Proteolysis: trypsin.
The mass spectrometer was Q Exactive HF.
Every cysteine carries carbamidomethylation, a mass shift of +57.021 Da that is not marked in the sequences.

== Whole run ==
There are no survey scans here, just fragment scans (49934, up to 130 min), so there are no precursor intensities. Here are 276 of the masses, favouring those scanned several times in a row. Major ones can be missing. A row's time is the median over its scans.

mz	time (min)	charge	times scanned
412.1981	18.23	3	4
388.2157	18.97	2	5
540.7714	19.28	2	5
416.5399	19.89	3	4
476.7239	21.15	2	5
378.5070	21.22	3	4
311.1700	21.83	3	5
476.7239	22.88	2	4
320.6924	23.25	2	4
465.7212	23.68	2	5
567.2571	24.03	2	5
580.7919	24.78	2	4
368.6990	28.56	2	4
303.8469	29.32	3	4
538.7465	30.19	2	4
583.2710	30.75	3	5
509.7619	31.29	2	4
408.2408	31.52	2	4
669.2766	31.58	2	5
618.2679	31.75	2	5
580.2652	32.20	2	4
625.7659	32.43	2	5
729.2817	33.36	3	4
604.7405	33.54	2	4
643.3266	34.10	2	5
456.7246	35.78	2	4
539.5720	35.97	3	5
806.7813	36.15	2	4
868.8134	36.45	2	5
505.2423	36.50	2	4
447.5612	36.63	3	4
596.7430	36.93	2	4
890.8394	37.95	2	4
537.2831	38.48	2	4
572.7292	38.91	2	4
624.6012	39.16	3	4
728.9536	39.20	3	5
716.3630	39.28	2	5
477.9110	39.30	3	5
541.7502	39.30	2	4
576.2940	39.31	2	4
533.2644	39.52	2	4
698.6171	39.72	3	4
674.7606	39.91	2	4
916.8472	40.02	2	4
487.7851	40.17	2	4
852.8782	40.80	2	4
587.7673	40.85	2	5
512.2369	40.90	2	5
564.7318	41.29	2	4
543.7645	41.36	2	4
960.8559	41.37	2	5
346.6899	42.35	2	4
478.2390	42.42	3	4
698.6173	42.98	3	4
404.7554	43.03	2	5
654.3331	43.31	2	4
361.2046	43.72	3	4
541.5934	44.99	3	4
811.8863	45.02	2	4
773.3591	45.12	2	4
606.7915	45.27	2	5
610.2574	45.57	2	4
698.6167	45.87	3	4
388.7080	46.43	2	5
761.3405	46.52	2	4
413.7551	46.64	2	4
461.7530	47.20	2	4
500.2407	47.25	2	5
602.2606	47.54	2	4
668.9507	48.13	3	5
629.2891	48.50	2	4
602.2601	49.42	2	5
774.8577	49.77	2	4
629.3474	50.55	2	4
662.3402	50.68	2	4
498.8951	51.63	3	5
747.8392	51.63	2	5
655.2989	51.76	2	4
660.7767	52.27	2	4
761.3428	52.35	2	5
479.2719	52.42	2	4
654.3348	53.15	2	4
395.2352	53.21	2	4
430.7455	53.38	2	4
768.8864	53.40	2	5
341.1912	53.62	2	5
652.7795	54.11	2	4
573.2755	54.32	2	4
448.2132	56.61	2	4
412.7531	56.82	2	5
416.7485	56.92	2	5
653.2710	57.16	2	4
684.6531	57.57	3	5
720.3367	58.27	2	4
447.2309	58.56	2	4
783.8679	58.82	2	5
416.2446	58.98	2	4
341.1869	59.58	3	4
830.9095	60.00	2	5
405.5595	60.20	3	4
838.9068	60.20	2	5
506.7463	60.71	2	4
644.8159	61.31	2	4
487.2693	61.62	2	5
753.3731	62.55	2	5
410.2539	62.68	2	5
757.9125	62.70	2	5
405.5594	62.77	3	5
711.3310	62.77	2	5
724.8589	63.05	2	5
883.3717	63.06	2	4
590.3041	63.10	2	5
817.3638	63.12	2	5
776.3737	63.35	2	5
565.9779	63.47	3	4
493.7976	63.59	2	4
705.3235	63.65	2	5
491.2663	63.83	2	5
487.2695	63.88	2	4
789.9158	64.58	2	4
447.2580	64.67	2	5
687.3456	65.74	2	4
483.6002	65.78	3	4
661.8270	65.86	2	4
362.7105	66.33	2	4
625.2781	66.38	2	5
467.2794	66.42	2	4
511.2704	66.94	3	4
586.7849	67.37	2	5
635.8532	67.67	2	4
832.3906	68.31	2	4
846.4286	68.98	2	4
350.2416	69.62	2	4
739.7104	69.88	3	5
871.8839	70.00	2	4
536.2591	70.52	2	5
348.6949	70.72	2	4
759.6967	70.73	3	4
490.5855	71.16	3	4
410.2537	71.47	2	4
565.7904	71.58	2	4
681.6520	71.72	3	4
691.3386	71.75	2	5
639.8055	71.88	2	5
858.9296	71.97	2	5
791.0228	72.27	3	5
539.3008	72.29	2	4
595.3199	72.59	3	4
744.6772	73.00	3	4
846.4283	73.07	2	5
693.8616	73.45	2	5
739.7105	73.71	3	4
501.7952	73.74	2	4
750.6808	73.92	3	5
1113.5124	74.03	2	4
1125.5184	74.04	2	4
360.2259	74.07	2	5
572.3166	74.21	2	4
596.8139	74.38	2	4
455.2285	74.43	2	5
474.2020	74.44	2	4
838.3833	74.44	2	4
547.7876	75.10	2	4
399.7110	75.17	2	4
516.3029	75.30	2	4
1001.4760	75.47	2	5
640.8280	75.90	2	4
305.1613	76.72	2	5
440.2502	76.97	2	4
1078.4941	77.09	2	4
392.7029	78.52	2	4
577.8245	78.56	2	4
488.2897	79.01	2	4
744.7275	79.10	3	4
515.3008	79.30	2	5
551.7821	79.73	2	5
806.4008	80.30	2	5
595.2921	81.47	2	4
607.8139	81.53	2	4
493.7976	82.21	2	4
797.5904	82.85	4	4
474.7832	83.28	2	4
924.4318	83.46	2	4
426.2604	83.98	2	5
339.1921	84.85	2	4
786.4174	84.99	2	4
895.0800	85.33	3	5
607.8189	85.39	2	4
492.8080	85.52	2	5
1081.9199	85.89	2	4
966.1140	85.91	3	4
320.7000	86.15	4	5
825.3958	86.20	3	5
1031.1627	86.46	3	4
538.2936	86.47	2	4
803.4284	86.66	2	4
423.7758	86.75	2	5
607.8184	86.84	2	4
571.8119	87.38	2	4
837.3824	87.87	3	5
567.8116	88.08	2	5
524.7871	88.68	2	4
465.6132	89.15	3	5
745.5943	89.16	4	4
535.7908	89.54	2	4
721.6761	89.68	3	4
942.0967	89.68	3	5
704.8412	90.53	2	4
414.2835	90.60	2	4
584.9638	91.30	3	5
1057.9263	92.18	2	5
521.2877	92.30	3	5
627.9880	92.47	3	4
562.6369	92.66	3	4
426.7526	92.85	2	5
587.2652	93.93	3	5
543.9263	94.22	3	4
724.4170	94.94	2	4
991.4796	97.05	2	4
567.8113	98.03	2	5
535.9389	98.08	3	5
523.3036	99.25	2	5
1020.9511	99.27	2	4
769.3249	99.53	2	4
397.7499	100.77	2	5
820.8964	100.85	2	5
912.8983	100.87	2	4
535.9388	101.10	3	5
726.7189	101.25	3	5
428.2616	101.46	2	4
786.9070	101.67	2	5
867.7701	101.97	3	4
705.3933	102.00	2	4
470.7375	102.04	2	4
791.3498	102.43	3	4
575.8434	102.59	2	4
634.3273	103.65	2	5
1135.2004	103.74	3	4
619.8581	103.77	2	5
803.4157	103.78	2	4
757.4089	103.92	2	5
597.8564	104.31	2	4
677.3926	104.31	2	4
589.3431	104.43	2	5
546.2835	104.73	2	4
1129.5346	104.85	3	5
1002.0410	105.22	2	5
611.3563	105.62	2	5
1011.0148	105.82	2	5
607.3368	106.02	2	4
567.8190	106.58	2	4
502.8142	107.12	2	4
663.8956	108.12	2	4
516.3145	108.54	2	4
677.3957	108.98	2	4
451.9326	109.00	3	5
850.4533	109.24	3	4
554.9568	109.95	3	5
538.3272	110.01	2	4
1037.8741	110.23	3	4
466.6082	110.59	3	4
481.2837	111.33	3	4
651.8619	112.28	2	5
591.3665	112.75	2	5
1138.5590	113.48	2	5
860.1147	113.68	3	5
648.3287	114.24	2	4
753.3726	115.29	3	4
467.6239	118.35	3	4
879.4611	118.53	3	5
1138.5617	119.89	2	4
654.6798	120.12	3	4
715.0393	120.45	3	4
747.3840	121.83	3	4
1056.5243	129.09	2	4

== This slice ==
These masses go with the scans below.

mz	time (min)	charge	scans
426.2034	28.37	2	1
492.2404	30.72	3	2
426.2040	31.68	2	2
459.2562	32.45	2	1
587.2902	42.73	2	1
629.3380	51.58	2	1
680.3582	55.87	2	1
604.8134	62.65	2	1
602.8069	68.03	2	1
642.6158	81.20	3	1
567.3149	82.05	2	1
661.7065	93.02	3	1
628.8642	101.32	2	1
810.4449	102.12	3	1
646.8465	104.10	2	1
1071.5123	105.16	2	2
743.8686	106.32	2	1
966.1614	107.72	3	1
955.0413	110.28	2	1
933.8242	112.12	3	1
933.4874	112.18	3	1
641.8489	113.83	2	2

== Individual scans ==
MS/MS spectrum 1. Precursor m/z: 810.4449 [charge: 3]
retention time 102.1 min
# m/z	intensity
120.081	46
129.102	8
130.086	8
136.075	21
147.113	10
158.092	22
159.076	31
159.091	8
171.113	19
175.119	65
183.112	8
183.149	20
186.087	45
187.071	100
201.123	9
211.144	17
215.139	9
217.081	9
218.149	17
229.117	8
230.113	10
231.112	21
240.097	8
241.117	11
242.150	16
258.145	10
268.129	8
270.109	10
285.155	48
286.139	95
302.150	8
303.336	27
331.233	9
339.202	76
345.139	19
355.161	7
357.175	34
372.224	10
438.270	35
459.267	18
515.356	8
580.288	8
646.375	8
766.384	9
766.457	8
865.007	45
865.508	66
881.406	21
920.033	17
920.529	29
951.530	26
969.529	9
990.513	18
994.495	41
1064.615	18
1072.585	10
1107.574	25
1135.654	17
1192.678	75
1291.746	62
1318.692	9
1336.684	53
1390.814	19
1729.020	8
Candidates:
- DAVASEQPLQVVGAINANHALLAK 99%
Peak labels: 129.102 -> y1-H2O; 130.086 -> y1-NH3; 147.113 -> y1; 158.092 -> internal-NA-CO; 159.076 -> a2; 171.113 -> internal-AV; 183.149 -> internal-PL-CO; 186.087 -> internal-NA; 187.071 -> b2; 201.123 -> y2-NH3; 211.144 -> internal-PL; 217.081 -> internal-SE; 218.149 -> y2; 242.150 -> internal-LQ; 258.145 -> a3; 268.129 -> b3-H2O; 286.139 -> b3; 331.233 -> y3; 339.202 -> internal-QPL; 345.139 -> internal-SEQ; 355.161 -> internal-EQP; 357.175 -> b4; 438.270 -> internal-PLQV; 515.356 -> y5; 646.375 -> y13++; 766.457 -> y7; 865.007 -> y17++; 865.508 -> y17++ 13C; 920.529 -> y18-NH3++; 951.530 -> y9; 1064.615 -> y10; 1072.585 -> y21++; 1135.654 -> y11; 1192.678 -> y12; 1291.746 -> y13; 1390.814 -> y14; 1729.020 -> y17

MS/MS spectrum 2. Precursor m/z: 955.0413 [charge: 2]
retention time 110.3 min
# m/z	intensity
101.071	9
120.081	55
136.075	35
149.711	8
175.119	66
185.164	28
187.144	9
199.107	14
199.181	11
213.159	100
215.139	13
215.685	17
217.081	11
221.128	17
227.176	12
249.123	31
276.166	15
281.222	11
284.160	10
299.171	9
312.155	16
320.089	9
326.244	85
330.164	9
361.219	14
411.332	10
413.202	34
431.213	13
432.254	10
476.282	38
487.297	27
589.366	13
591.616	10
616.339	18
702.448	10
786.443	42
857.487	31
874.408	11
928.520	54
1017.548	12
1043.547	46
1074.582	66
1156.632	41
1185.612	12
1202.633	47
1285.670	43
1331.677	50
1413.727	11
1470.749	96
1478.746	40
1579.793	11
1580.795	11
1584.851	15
Candidates: unknown

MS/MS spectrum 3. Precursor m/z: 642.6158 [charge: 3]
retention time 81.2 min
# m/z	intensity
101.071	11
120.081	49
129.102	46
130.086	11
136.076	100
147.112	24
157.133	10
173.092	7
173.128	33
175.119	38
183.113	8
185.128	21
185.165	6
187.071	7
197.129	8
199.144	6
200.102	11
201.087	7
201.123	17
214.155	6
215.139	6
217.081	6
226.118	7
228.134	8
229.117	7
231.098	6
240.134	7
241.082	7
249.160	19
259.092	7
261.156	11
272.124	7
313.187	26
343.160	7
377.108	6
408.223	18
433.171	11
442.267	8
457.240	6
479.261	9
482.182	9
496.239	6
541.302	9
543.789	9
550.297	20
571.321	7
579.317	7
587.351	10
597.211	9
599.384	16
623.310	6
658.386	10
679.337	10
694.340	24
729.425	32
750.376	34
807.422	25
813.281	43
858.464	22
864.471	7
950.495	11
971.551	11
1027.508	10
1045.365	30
Candidates:
- [Formyl]-HMNADTDYSIAEAAFNK 85%
- anything else 15%
Peak labels: 120.081 -> immonium F; 129.102 -> y1-H2O; 130.086 -> y1-NH3; 136.076 -> immonium Y; 147.112 -> y1; 240.134 -> y4++; 261.156 -> y2; 272.124 -> internal-AEA; 343.160 -> internal-AEAA; 408.223 -> y3; 479.261 -> y4; 482.182 -> b4; 550.297 -> y5; 597.211 -> b5; 679.337 -> y6; 750.376 -> y7; 813.281 -> b7; 950.495 -> y9; 1045.365 -> b9-H2O

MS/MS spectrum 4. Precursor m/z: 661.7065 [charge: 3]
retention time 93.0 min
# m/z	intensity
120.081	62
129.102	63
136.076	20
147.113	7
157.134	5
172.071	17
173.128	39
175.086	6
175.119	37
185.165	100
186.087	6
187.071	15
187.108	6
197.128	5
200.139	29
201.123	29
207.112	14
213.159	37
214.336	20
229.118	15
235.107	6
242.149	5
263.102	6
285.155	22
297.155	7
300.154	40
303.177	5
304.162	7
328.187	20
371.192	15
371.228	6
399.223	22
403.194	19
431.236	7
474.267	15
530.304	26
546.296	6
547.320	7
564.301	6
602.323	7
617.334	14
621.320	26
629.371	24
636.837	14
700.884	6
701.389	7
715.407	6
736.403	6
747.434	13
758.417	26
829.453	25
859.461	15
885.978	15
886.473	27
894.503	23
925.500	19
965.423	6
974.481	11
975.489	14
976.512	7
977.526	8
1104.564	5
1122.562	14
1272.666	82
Candidates:
- LVDAIAKPAQFAEVVQQR 99%
Peak labels: 120.081 -> immonium F; 175.119 -> y1; 185.165 -> a2; 187.071 -> internal-DA; 200.139 -> internal-AK; 201.123 -> internal-EV-CO; 213.159 -> b2; 229.118 -> internal-EV; 297.155 -> internal-PAQ; 300.154 -> internal-DAI; 303.177 -> y2; 328.187 -> b3; 371.192 -> internal-DAIA; 371.228 -> a4; 399.223 -> b4; 431.236 -> y3; 530.304 -> y4; 629.371 -> y5; 636.837 -> y11++; 700.884 -> y12++; 701.389 -> y12++ 13C; 736.403 -> y13++; 758.417 -> y6; 829.453 -> y7; 885.978 -> y16++; 886.473 -> y16++ 13C; 976.512 -> y8; 1272.666 -> y11

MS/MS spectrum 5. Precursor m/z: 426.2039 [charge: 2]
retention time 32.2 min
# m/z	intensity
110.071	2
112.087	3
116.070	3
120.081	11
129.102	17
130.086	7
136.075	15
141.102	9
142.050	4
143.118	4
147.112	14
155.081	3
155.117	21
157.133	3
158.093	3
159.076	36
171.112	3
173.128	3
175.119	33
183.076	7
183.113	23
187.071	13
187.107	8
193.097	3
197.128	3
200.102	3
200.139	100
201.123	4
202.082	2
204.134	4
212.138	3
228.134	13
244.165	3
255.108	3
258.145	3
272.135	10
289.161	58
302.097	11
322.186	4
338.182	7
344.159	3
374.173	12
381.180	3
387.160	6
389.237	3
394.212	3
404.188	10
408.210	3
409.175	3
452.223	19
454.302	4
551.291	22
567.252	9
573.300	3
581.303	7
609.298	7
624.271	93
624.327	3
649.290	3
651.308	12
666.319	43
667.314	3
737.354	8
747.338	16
Candidates:
- NIGYN[Deamidated]NR 99%
Peak labels: 112.087 -> immonium R-NH3; 136.075 -> immonium Y; 143.118 -> internal-IG-CO; 158.093 -> y1-NH3; 171.112 -> internal-IG; 175.119 -> y1; 200.139 -> a2; 228.134 -> b2; 272.135 -> y2-NH3; 289.161 -> y2; 387.160 -> y3-NH3; 404.188 -> y3; 567.252 -> y4; 624.271 -> y5; 737.354 -> y6

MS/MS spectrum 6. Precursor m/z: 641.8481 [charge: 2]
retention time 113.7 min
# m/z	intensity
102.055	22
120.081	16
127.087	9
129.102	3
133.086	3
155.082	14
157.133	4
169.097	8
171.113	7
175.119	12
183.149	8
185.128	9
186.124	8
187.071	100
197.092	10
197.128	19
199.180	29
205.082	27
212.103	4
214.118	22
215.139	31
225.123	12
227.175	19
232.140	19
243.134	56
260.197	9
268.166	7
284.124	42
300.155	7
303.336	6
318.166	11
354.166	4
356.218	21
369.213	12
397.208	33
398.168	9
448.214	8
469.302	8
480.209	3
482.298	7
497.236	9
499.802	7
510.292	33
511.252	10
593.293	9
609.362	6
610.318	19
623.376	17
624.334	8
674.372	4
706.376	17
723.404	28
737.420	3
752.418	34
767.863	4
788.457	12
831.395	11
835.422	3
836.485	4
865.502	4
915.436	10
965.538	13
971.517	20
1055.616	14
Candidates:
- VNPGEILIEIEG 95%
Peak labels: 102.055 -> immonium E; 186.124 -> a2; 187.071 -> y2-H2O; 197.092 -> b2-NH3; 205.082 -> y2; 214.118 -> b2; 284.124 -> internal-PGE; 300.155 -> y3-H2O; 318.166 -> y3; 356.218 -> internal-EIL; 397.208 -> internal-PGEI; 398.168 -> internal-NPGE; 469.302 -> internal-EILI; 480.209 -> b5-NH3; 497.236 -> b5; 510.292 -> internal-PGEIL; 593.293 -> b6-NH3; 610.318 -> b6; 623.376 -> internal-PGEILI; 706.376 -> b7-NH3; 723.404 -> b7; 836.485 -> b8; 965.538 -> b9

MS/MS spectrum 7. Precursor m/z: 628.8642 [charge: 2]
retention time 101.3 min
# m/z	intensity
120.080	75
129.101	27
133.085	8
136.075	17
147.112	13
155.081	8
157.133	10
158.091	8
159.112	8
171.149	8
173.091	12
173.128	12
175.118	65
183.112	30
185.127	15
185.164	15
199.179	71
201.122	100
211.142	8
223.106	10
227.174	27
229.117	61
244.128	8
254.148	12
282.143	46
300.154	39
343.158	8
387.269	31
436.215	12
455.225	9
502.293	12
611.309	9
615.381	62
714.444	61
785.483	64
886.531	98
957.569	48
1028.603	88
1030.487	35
Candidates:
- EVAATAVLDVIR 99%
Peak labels: 155.081 -> internal-AT-H2O; 158.091 -> y1-NH3; 173.091 -> internal-AT; 175.118 -> y1; 201.122 -> a2; 229.117 -> b2; 244.128 -> internal-AAT; 282.143 -> b3-H2O; 300.154 -> b3; 387.269 -> y3; 502.293 -> y4; 615.381 -> y5; 714.444 -> y6; 785.483 -> y7; 886.531 -> y8; 957.569 -> y9; 1028.603 -> y10

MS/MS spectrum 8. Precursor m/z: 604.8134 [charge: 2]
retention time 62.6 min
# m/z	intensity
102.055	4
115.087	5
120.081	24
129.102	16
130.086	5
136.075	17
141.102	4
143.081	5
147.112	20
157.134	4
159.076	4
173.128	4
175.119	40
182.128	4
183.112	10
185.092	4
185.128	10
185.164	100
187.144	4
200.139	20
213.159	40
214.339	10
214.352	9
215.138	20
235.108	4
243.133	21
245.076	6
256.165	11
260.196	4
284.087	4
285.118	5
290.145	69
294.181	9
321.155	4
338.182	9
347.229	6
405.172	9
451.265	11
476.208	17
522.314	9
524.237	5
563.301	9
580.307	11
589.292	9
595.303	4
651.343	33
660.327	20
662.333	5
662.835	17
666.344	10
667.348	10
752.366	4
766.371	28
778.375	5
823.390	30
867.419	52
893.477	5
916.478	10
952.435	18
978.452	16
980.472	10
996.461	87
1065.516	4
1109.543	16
Candidates:
- VLETDAELYR 99%
Peak labels: 102.055 -> immonium E; 136.075 -> immonium Y; 175.119 -> y1; 185.164 -> a2; 213.159 -> b2; 215.138 -> internal-LE-CO; 243.133 -> internal-LE; 321.155 -> y2-NH3; 338.182 -> y2; 451.265 -> y3; 580.307 -> y4; 651.343 -> y5; 766.371 -> y6; 867.419 -> y7; 978.452 -> y8-H2O; 996.461 -> y8; 1109.543 -> y9

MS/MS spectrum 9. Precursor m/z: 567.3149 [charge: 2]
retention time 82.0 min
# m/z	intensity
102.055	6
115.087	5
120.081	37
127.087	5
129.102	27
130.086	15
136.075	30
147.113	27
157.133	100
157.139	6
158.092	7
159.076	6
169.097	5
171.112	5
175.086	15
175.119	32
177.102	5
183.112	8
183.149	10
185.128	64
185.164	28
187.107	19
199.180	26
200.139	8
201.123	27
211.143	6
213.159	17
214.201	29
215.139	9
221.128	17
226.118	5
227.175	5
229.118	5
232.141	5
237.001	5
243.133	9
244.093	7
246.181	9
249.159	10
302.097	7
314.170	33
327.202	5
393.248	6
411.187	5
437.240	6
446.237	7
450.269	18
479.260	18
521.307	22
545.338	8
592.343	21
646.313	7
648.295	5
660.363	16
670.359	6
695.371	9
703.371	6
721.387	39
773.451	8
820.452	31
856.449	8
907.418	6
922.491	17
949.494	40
Candidates:
- ALEVEAAGFVK 99%
Peak labels: 102.055 -> immonium E; 120.081 -> immonium F; 129.102 -> y1-H2O; 130.086 -> y1-NH3; 147.113 -> y1; 157.133 -> a2; 185.128 -> b2; 201.123 -> internal-EV-CO; 215.139 -> internal-LE-CO; 229.118 -> internal-EV; 243.133 -> internal-LE; 246.181 -> y2; 314.170 -> b3; 393.248 -> y3; 450.269 -> y4; 521.307 -> y5; 592.343 -> y6; 703.371 -> y7-H2O; 721.387 -> y7; 820.452 -> y8; 949.494 -> y9

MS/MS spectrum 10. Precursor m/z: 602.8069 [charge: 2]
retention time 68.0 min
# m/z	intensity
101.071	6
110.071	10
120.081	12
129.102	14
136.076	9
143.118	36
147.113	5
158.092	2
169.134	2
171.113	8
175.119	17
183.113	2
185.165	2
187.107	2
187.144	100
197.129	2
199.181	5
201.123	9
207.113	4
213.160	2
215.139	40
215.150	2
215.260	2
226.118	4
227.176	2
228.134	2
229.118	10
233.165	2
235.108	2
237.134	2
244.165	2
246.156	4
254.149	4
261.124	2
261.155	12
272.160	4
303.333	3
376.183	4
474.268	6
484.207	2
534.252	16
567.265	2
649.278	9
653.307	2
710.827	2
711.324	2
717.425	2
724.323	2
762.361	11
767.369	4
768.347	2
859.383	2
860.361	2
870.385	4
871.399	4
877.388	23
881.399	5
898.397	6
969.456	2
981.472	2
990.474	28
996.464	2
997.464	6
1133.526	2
Candidates:
- TLIDLDGTDNK 99%
Peak labels: 129.102 -> y1-H2O; 147.113 -> y1; 187.144 -> a2; 197.129 -> b2-H2O; 199.181 -> internal-LI-CO; 201.123 -> internal-ID-CO; 215.139 -> b2; 227.176 -> internal-LI; 229.118 -> internal-ID; 261.155 -> y2; 376.183 -> y3; 534.252 -> y5; 649.278 -> y6; 762.361 -> y7; 859.383 -> y8-H2O; 860.361 -> y8-NH3; 877.388 -> y8; 990.474 -> y9

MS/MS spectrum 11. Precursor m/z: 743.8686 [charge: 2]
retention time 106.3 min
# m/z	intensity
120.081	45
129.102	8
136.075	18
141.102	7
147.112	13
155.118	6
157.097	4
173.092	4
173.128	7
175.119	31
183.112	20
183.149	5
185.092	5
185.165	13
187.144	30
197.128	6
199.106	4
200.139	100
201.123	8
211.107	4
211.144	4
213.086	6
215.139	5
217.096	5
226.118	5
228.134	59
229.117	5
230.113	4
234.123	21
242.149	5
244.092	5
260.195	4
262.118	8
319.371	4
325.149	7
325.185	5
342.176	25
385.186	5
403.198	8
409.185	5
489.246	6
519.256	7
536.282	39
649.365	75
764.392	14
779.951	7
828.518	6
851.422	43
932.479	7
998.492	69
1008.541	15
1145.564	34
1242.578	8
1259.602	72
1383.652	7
Candidates:
- NINFFSDLPTYR 99%
Peak labels: 120.081 -> immonium F; 136.075 -> immonium Y; 175.119 -> y1; 183.149 -> internal-LP-CO; 199.106 -> internal-PT; 200.139 -> a2; 201.123 -> internal-DL-CO; 211.107 -> b2-NH3; 211.144 -> internal-LP; 228.134 -> b2; 229.117 -> internal-DL; 234.123 -> internal-NF-CO; 262.118 -> internal-NF; 325.149 -> b3-NH3; 342.176 -> b3; 409.185 -> internal-NFF; 489.246 -> b4; 519.256 -> y4-NH3; 536.282 -> y4; 649.365 -> y5; 764.392 -> y6; 851.422 -> y7; 998.492 -> y8; 1145.564 -> y9; 1242.578 -> y10-NH3; 1259.602 -> y10

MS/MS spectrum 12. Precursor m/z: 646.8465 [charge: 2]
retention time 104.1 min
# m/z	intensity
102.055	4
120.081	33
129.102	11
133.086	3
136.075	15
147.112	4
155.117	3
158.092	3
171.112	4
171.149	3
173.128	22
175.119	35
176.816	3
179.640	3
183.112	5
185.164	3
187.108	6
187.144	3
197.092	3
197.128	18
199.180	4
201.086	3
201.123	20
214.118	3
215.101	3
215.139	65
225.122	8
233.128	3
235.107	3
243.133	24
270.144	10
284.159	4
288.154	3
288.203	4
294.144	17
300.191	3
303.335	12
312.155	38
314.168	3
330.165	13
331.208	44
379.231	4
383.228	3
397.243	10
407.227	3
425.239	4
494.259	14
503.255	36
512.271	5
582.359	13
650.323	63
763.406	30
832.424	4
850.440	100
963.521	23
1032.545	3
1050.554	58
Candidates: none found

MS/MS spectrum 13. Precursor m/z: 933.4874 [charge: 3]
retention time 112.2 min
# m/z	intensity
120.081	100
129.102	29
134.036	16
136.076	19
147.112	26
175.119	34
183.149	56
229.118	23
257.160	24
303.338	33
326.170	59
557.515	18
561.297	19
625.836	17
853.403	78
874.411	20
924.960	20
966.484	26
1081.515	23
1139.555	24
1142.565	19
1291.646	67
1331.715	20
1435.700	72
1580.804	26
Candidates:
- IAIM[Oxidation]HLGWIAQIGSPIDIYETPTSR 90%
Peak labels: 136.076 -> immonium Y; 175.119 -> y1; 229.118 -> internal-ID; 326.170 -> internal-PID; 561.297 -> y5; 625.836 -> b11++; 853.403 -> y7; 966.484 -> y8; 1081.515 -> y9; 1291.646 -> y11; 1435.700 -> y13

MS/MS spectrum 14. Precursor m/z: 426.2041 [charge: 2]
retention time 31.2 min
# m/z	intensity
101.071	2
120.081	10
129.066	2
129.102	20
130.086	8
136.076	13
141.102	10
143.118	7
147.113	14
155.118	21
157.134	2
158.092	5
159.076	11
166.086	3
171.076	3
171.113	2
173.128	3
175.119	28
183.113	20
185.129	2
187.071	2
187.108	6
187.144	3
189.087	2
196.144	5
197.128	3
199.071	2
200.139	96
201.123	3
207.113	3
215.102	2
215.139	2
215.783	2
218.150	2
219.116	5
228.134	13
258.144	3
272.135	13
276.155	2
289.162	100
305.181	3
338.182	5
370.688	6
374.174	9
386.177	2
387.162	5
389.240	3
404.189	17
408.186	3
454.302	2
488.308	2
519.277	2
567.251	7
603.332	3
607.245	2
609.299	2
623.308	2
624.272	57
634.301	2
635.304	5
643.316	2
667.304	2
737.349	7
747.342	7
Same precursor as scan 5. Shared peaks include that scan's b2, y1, y2, y3, y4 and y5.
Candidates:
- NIGYN[Deamidated]NR 99%
Peak labels: 136.076 -> immonium Y; 143.118 -> internal-IG-CO; 158.092 -> y1-NH3; 171.113 -> internal-IG; 175.119 -> y1; 200.139 -> a2; 228.134 -> b2; 272.135 -> y2-NH3; 289.162 -> y2; 386.177 -> y3-H2O; 387.162 -> y3-NH3; 404.189 -> y3; 567.251 -> y4; 607.245 -> y5-NH3; 624.272 -> y5

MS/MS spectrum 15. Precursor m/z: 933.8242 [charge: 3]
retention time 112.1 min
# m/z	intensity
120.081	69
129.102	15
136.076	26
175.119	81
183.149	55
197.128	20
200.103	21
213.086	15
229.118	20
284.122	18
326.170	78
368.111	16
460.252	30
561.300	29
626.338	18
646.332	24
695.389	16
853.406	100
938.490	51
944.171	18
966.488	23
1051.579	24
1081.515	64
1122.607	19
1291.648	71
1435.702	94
Candidates:
- IAIM[Oxidation]HLGWIAQIGSPIDIYETPTSR isolated at M+1 95%
Peak labels: 136.076 -> immonium Y; 175.119 -> y1; 200.103 -> internal-AQ; 229.118 -> internal-ID; 326.170 -> internal-PID; 460.252 -> y4; 561.300 -> y5; 646.332 -> y11++; 695.389 -> b6; 853.406 -> y7; 938.490 -> b8; 966.488 -> y8; 1051.579 -> b9; 1081.515 -> y9; 1122.607 -> b10; 1291.648 -> y11; 1435.702 -> y13

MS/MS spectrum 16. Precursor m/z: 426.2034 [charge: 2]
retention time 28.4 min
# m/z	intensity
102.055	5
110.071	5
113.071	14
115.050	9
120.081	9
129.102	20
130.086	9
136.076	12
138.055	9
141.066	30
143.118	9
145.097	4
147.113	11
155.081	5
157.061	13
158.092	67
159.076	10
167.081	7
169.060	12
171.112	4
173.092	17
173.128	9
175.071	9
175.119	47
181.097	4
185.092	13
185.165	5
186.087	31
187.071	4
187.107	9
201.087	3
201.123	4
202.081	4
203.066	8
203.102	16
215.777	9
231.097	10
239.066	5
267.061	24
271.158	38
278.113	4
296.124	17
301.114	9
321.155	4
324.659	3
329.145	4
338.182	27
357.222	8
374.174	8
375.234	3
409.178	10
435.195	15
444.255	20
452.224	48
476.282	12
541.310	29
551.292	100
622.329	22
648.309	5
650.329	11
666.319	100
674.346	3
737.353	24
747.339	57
Candidates:
- NADVNYR 99%
Peak labels: 136.076 -> immonium Y; 158.092 -> a2; 159.076 -> internal-AD-CO; 169.060 -> b2-NH3; 175.119 -> y1; 186.087 -> b2; 187.071 -> internal-AD; 278.113 -> internal-NY; 301.114 -> b3; 321.155 -> y2-NH3; 324.659 -> y5-H2O++; 329.145 -> internal-DVN; 338.182 -> y2; 435.195 -> y3-NH3; 452.224 -> y3; 551.292 -> y4; 648.309 -> y5-H2O; 666.319 -> y5; 737.353 -> y6

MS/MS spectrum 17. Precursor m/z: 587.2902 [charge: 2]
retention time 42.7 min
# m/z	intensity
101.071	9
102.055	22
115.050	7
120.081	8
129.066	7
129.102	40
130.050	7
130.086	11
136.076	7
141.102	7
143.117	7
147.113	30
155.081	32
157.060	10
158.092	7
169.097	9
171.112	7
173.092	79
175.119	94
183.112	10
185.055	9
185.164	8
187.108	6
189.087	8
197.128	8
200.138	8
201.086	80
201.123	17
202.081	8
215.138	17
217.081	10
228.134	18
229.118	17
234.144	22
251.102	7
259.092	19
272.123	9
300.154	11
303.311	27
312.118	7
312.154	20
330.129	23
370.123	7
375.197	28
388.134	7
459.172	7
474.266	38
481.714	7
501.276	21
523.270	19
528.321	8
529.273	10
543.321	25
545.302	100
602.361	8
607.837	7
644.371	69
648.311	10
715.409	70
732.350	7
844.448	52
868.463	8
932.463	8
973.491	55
Candidates:
- AEEEAVAVAER 99%
Peak labels: 102.055 -> immonium E; 143.117 -> internal-AV-CO; 158.092 -> y1-NH3; 171.112 -> internal-AV; 173.092 -> a2; 175.119 -> y1; 201.086 -> b2; 259.092 -> internal-EE; 300.154 -> internal-EAV; 312.118 -> b3-H2O; 330.129 -> b3; 370.123 -> internal-EEE-H2O; 375.197 -> y3; 388.134 -> internal-EEE; 459.172 -> b4; 474.266 -> y4; 545.302 -> y5; 644.371 -> y6; 715.409 -> y7; 844.448 -> y8; 973.491 -> y9

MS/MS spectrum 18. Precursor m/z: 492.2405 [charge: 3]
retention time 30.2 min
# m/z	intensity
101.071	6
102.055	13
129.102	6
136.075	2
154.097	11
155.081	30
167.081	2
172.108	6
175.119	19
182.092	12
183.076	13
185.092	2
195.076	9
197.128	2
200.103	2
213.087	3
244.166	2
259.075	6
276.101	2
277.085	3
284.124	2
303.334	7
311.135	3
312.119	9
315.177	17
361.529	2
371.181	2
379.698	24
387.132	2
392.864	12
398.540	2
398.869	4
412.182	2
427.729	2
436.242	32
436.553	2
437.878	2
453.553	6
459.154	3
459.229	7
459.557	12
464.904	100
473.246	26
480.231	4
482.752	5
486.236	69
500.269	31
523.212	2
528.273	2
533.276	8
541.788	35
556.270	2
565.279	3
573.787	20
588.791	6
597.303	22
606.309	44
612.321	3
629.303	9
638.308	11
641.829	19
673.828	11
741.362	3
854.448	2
Candidates:
- QAEM[Oxidation]QLERPSNR 99%
Peak labels: 101.071 -> a1; 102.055 -> immonium E; 167.081 -> internal-PS-H2O; 172.108 -> a2; 175.119 -> y1; 182.092 -> b2-H2O; 183.076 -> b2-NH3; 185.092 -> internal-PS; 200.103 -> b2; 259.075 -> internal-EM[Oxidation]-H2O; 276.101 -> internal-M[Oxidation]Q; 277.085 -> internal-EM[Oxidation]; 311.135 -> b3-H2O; 312.119 -> b3-NH3; 315.177 -> y5++; 371.181 -> y6-NH3++; 379.698 -> y6++; 412.182 -> b4-CH4SO; 427.729 -> y7-NH3++; 436.242 -> y7++; 459.154 -> b4-NH3; 473.246 -> y4; 486.236 -> precursor-H2O+++; 500.269 -> y8++; 541.788 -> y9-CH4SO++; 565.279 -> y9-NH3++; 573.787 -> y9++; 606.309 -> y10-CH4SO++; 612.321 -> y5-NH3; 629.303 -> y10-H2O++; 638.308 -> y10++; 641.829 -> y11-CH4SO++; 673.828 -> y11++; 741.362 -> y6-NH3; 854.448 -> y7-NH3

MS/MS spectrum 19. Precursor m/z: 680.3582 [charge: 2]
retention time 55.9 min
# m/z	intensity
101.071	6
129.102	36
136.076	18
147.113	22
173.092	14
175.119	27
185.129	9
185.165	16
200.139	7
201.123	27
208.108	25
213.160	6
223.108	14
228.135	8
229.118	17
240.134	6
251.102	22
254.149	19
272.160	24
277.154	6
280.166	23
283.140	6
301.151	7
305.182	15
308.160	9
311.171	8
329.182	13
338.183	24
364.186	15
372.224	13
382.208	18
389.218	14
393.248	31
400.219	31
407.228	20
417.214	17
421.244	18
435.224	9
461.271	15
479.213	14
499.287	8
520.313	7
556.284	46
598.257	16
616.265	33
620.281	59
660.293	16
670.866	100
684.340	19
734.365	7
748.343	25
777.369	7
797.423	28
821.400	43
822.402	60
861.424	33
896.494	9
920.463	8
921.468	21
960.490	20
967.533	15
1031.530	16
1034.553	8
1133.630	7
Candidates:
- AGVTAVIQPGGSM[Oxidation]R 99%
Peak labels: 101.071 -> a2; 175.119 -> y1; 200.139 -> a3; 228.135 -> b3; 254.149 -> internal-VTA-H2O; 272.160 -> internal-VTA; 283.140 -> internal-QPG; 311.171 -> b4-H2O; 329.182 -> b4; 372.224 -> a5; 382.208 -> b5-H2O; 400.219 -> b5; 499.287 -> b6; 556.284 -> y6-CH4SO; 620.281 -> y6; 684.340 -> y7-CH4SO; 748.343 -> y7; 797.423 -> y8-CH4SO; 861.424 -> y8; 896.494 -> y9-CH4SO; 960.490 -> y9; 967.533 -> y10-CH4SO; 1031.530 -> y10

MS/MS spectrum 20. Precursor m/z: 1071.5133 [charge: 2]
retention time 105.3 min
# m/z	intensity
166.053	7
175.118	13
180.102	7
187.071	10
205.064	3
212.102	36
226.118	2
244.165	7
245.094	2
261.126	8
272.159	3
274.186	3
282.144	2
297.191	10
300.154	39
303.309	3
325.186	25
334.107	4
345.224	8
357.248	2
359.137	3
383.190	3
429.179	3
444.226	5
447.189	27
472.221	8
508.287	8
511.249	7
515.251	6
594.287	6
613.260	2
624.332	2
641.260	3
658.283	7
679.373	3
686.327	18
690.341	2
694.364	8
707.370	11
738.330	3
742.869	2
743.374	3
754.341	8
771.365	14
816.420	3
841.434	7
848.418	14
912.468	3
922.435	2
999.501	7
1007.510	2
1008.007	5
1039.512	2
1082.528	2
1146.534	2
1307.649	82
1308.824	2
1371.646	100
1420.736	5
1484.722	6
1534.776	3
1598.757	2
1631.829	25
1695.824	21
Candidates:
- GEIM[Oxidation]PNIPQM[Oxidation]SAFWYAVR 99%
Peak labels: 175.118 -> y1; 187.071 -> b2; 212.102 -> internal-PN; 226.118 -> internal-PQ; 245.094 -> internal-M[Oxidation]P; 261.126 -> internal-IM[Oxidation]; 272.159 -> a3; 274.186 -> y2; 282.144 -> b3-H2O; 300.154 -> b3; 325.186 -> internal-PNI; 345.224 -> y3; 359.137 -> internal-M[Oxidation]PN; 383.190 -> b4-CH4SO; 429.179 -> b4-H2O; 447.189 -> b4; 472.221 -> internal-IM[Oxidation]PN; 508.287 -> y4; 594.287 -> b6-CH4SO; 641.260 -> b6-NH3; 658.283 -> b6; 686.327 -> y11++; 694.364 -> y5; 707.370 -> b7-CH4SO; 742.869 -> y12++; 743.374 -> a7; 754.341 -> b7-NH3; 771.365 -> b7; 816.420 -> y14-CH4SO++; 841.434 -> y6; 848.418 -> y14++; 912.468 -> y7; 999.501 -> y8; 1039.512 -> precursor-CH4SO++; 1146.534 -> y9; 1307.649 -> y11-CH4SO; 1371.646 -> y11; 1420.736 -> y12-CH4SO; 1484.722 -> y12; 1534.776 -> y13-CH4SO; 1631.829 -> y14-CH4SO; 1695.824 -> y14

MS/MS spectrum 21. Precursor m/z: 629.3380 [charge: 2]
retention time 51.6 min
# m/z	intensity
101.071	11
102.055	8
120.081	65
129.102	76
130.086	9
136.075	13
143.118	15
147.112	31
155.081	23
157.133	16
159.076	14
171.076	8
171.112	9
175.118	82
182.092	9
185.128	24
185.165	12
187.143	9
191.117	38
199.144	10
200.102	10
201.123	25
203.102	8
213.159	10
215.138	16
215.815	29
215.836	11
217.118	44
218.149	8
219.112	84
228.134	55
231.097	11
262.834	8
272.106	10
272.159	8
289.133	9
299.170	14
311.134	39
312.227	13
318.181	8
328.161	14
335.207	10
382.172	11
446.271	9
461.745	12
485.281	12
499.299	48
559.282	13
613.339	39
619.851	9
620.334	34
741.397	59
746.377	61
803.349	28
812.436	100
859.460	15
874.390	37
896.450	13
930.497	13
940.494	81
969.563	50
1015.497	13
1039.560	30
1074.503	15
Candidates:
- FAVQAQNPQVR 99%
Peak labels: 101.071 -> immonium Q; 120.081 -> immonium F; 143.118 -> internal-AV-CO; 171.112 -> internal-AV; 175.118 -> y1; 191.117 -> a2; 200.102 -> internal-QA; 219.112 -> b2; 228.134 -> internal-VQ; 299.170 -> internal-AVQ; 318.181 -> b3; 328.161 -> internal-QAQ; 499.299 -> y4; 613.339 -> y5; 620.334 -> precursor-H2O++; 741.397 -> y6; 812.436 -> y7; 940.494 -> y8; 1039.560 -> y9

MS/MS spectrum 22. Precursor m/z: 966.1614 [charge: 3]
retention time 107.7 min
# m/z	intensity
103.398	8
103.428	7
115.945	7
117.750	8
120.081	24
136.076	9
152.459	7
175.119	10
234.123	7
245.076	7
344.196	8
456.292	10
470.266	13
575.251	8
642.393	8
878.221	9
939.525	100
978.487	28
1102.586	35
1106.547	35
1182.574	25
Candidates:
- DEVAEAHLIQPTFITEYPAEVSPLAR 90%
Peak labels: 120.081 -> immonium F; 136.076 -> immonium Y; 175.119 -> y1; 245.076 -> b2; 456.292 -> y4; 470.266 -> y9++; 642.393 -> y6; 939.525 -> y9; 978.487 -> b9; 1102.586 -> y10; 1106.547 -> b10

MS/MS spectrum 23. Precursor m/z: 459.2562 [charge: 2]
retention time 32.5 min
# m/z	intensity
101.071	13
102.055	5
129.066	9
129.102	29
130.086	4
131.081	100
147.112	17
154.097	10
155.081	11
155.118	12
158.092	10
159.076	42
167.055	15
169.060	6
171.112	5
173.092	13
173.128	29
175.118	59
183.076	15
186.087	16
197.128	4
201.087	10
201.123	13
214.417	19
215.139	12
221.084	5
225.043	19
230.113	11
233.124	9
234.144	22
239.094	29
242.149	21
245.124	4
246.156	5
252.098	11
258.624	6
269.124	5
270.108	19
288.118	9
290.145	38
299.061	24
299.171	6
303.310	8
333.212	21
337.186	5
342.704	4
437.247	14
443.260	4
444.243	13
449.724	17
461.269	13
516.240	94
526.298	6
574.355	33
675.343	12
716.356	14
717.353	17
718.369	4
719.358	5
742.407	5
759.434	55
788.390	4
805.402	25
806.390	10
Candidates:
- SAGQLQVSK 99%
Peak labels: 101.071 -> immonium Q; 129.102 -> y1-H2O; 130.086 -> y1-NH3; 131.081 -> a2; 147.112 -> y1; 159.076 -> b2; 234.144 -> y2; 299.171 -> internal-GQL; 333.212 -> y3; 342.704 -> y6-H2O++; 443.260 -> y4-H2O; 444.243 -> y4-NH3; 461.269 -> y4; 574.355 -> y5; 742.407 -> y7-NH3; 759.434 -> y7

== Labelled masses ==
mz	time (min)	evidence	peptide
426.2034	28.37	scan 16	NADVNYR
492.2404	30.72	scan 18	QAEM[Oxidation]QLERPSNR
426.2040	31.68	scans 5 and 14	NIGYN[Deamidated]NR
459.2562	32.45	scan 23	SAGQLQVSK
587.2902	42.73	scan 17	AEEEAVAVAER
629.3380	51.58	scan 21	FAVQAQNPQVR
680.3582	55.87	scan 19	AGVTAVIQPGGSM[Oxidation]R
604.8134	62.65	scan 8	VLETDAELYR
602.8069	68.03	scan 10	TLIDLDGTDNK
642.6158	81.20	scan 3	[Formyl]-HMNADTDYSIAEAAFNK
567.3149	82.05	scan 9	ALEVEAAGFVK
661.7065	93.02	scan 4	LVDAIAKPAQFAEVVQQR
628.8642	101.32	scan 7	EVAATAVLDVIR
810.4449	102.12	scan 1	DAVASEQPLQVVGAINANHALLAK
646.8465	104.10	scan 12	unlabelled
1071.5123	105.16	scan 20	GEIM[Oxidation]PNIPQM[Oxidation]SAFWYAVR
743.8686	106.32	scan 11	NINFFSDLPTYR
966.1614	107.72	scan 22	DEVAEAHLIQPTFITEYPAEVSPLAR
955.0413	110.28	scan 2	unlabelled
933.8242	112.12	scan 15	IAIM[Oxidation]HLGWIAQIGSPIDIYETPTSR isolated at M+1
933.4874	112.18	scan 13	IAIM[Oxidation]HLGWIAQIGSPIDIYETPTSR
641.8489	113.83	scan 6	VNPGEILIEIEG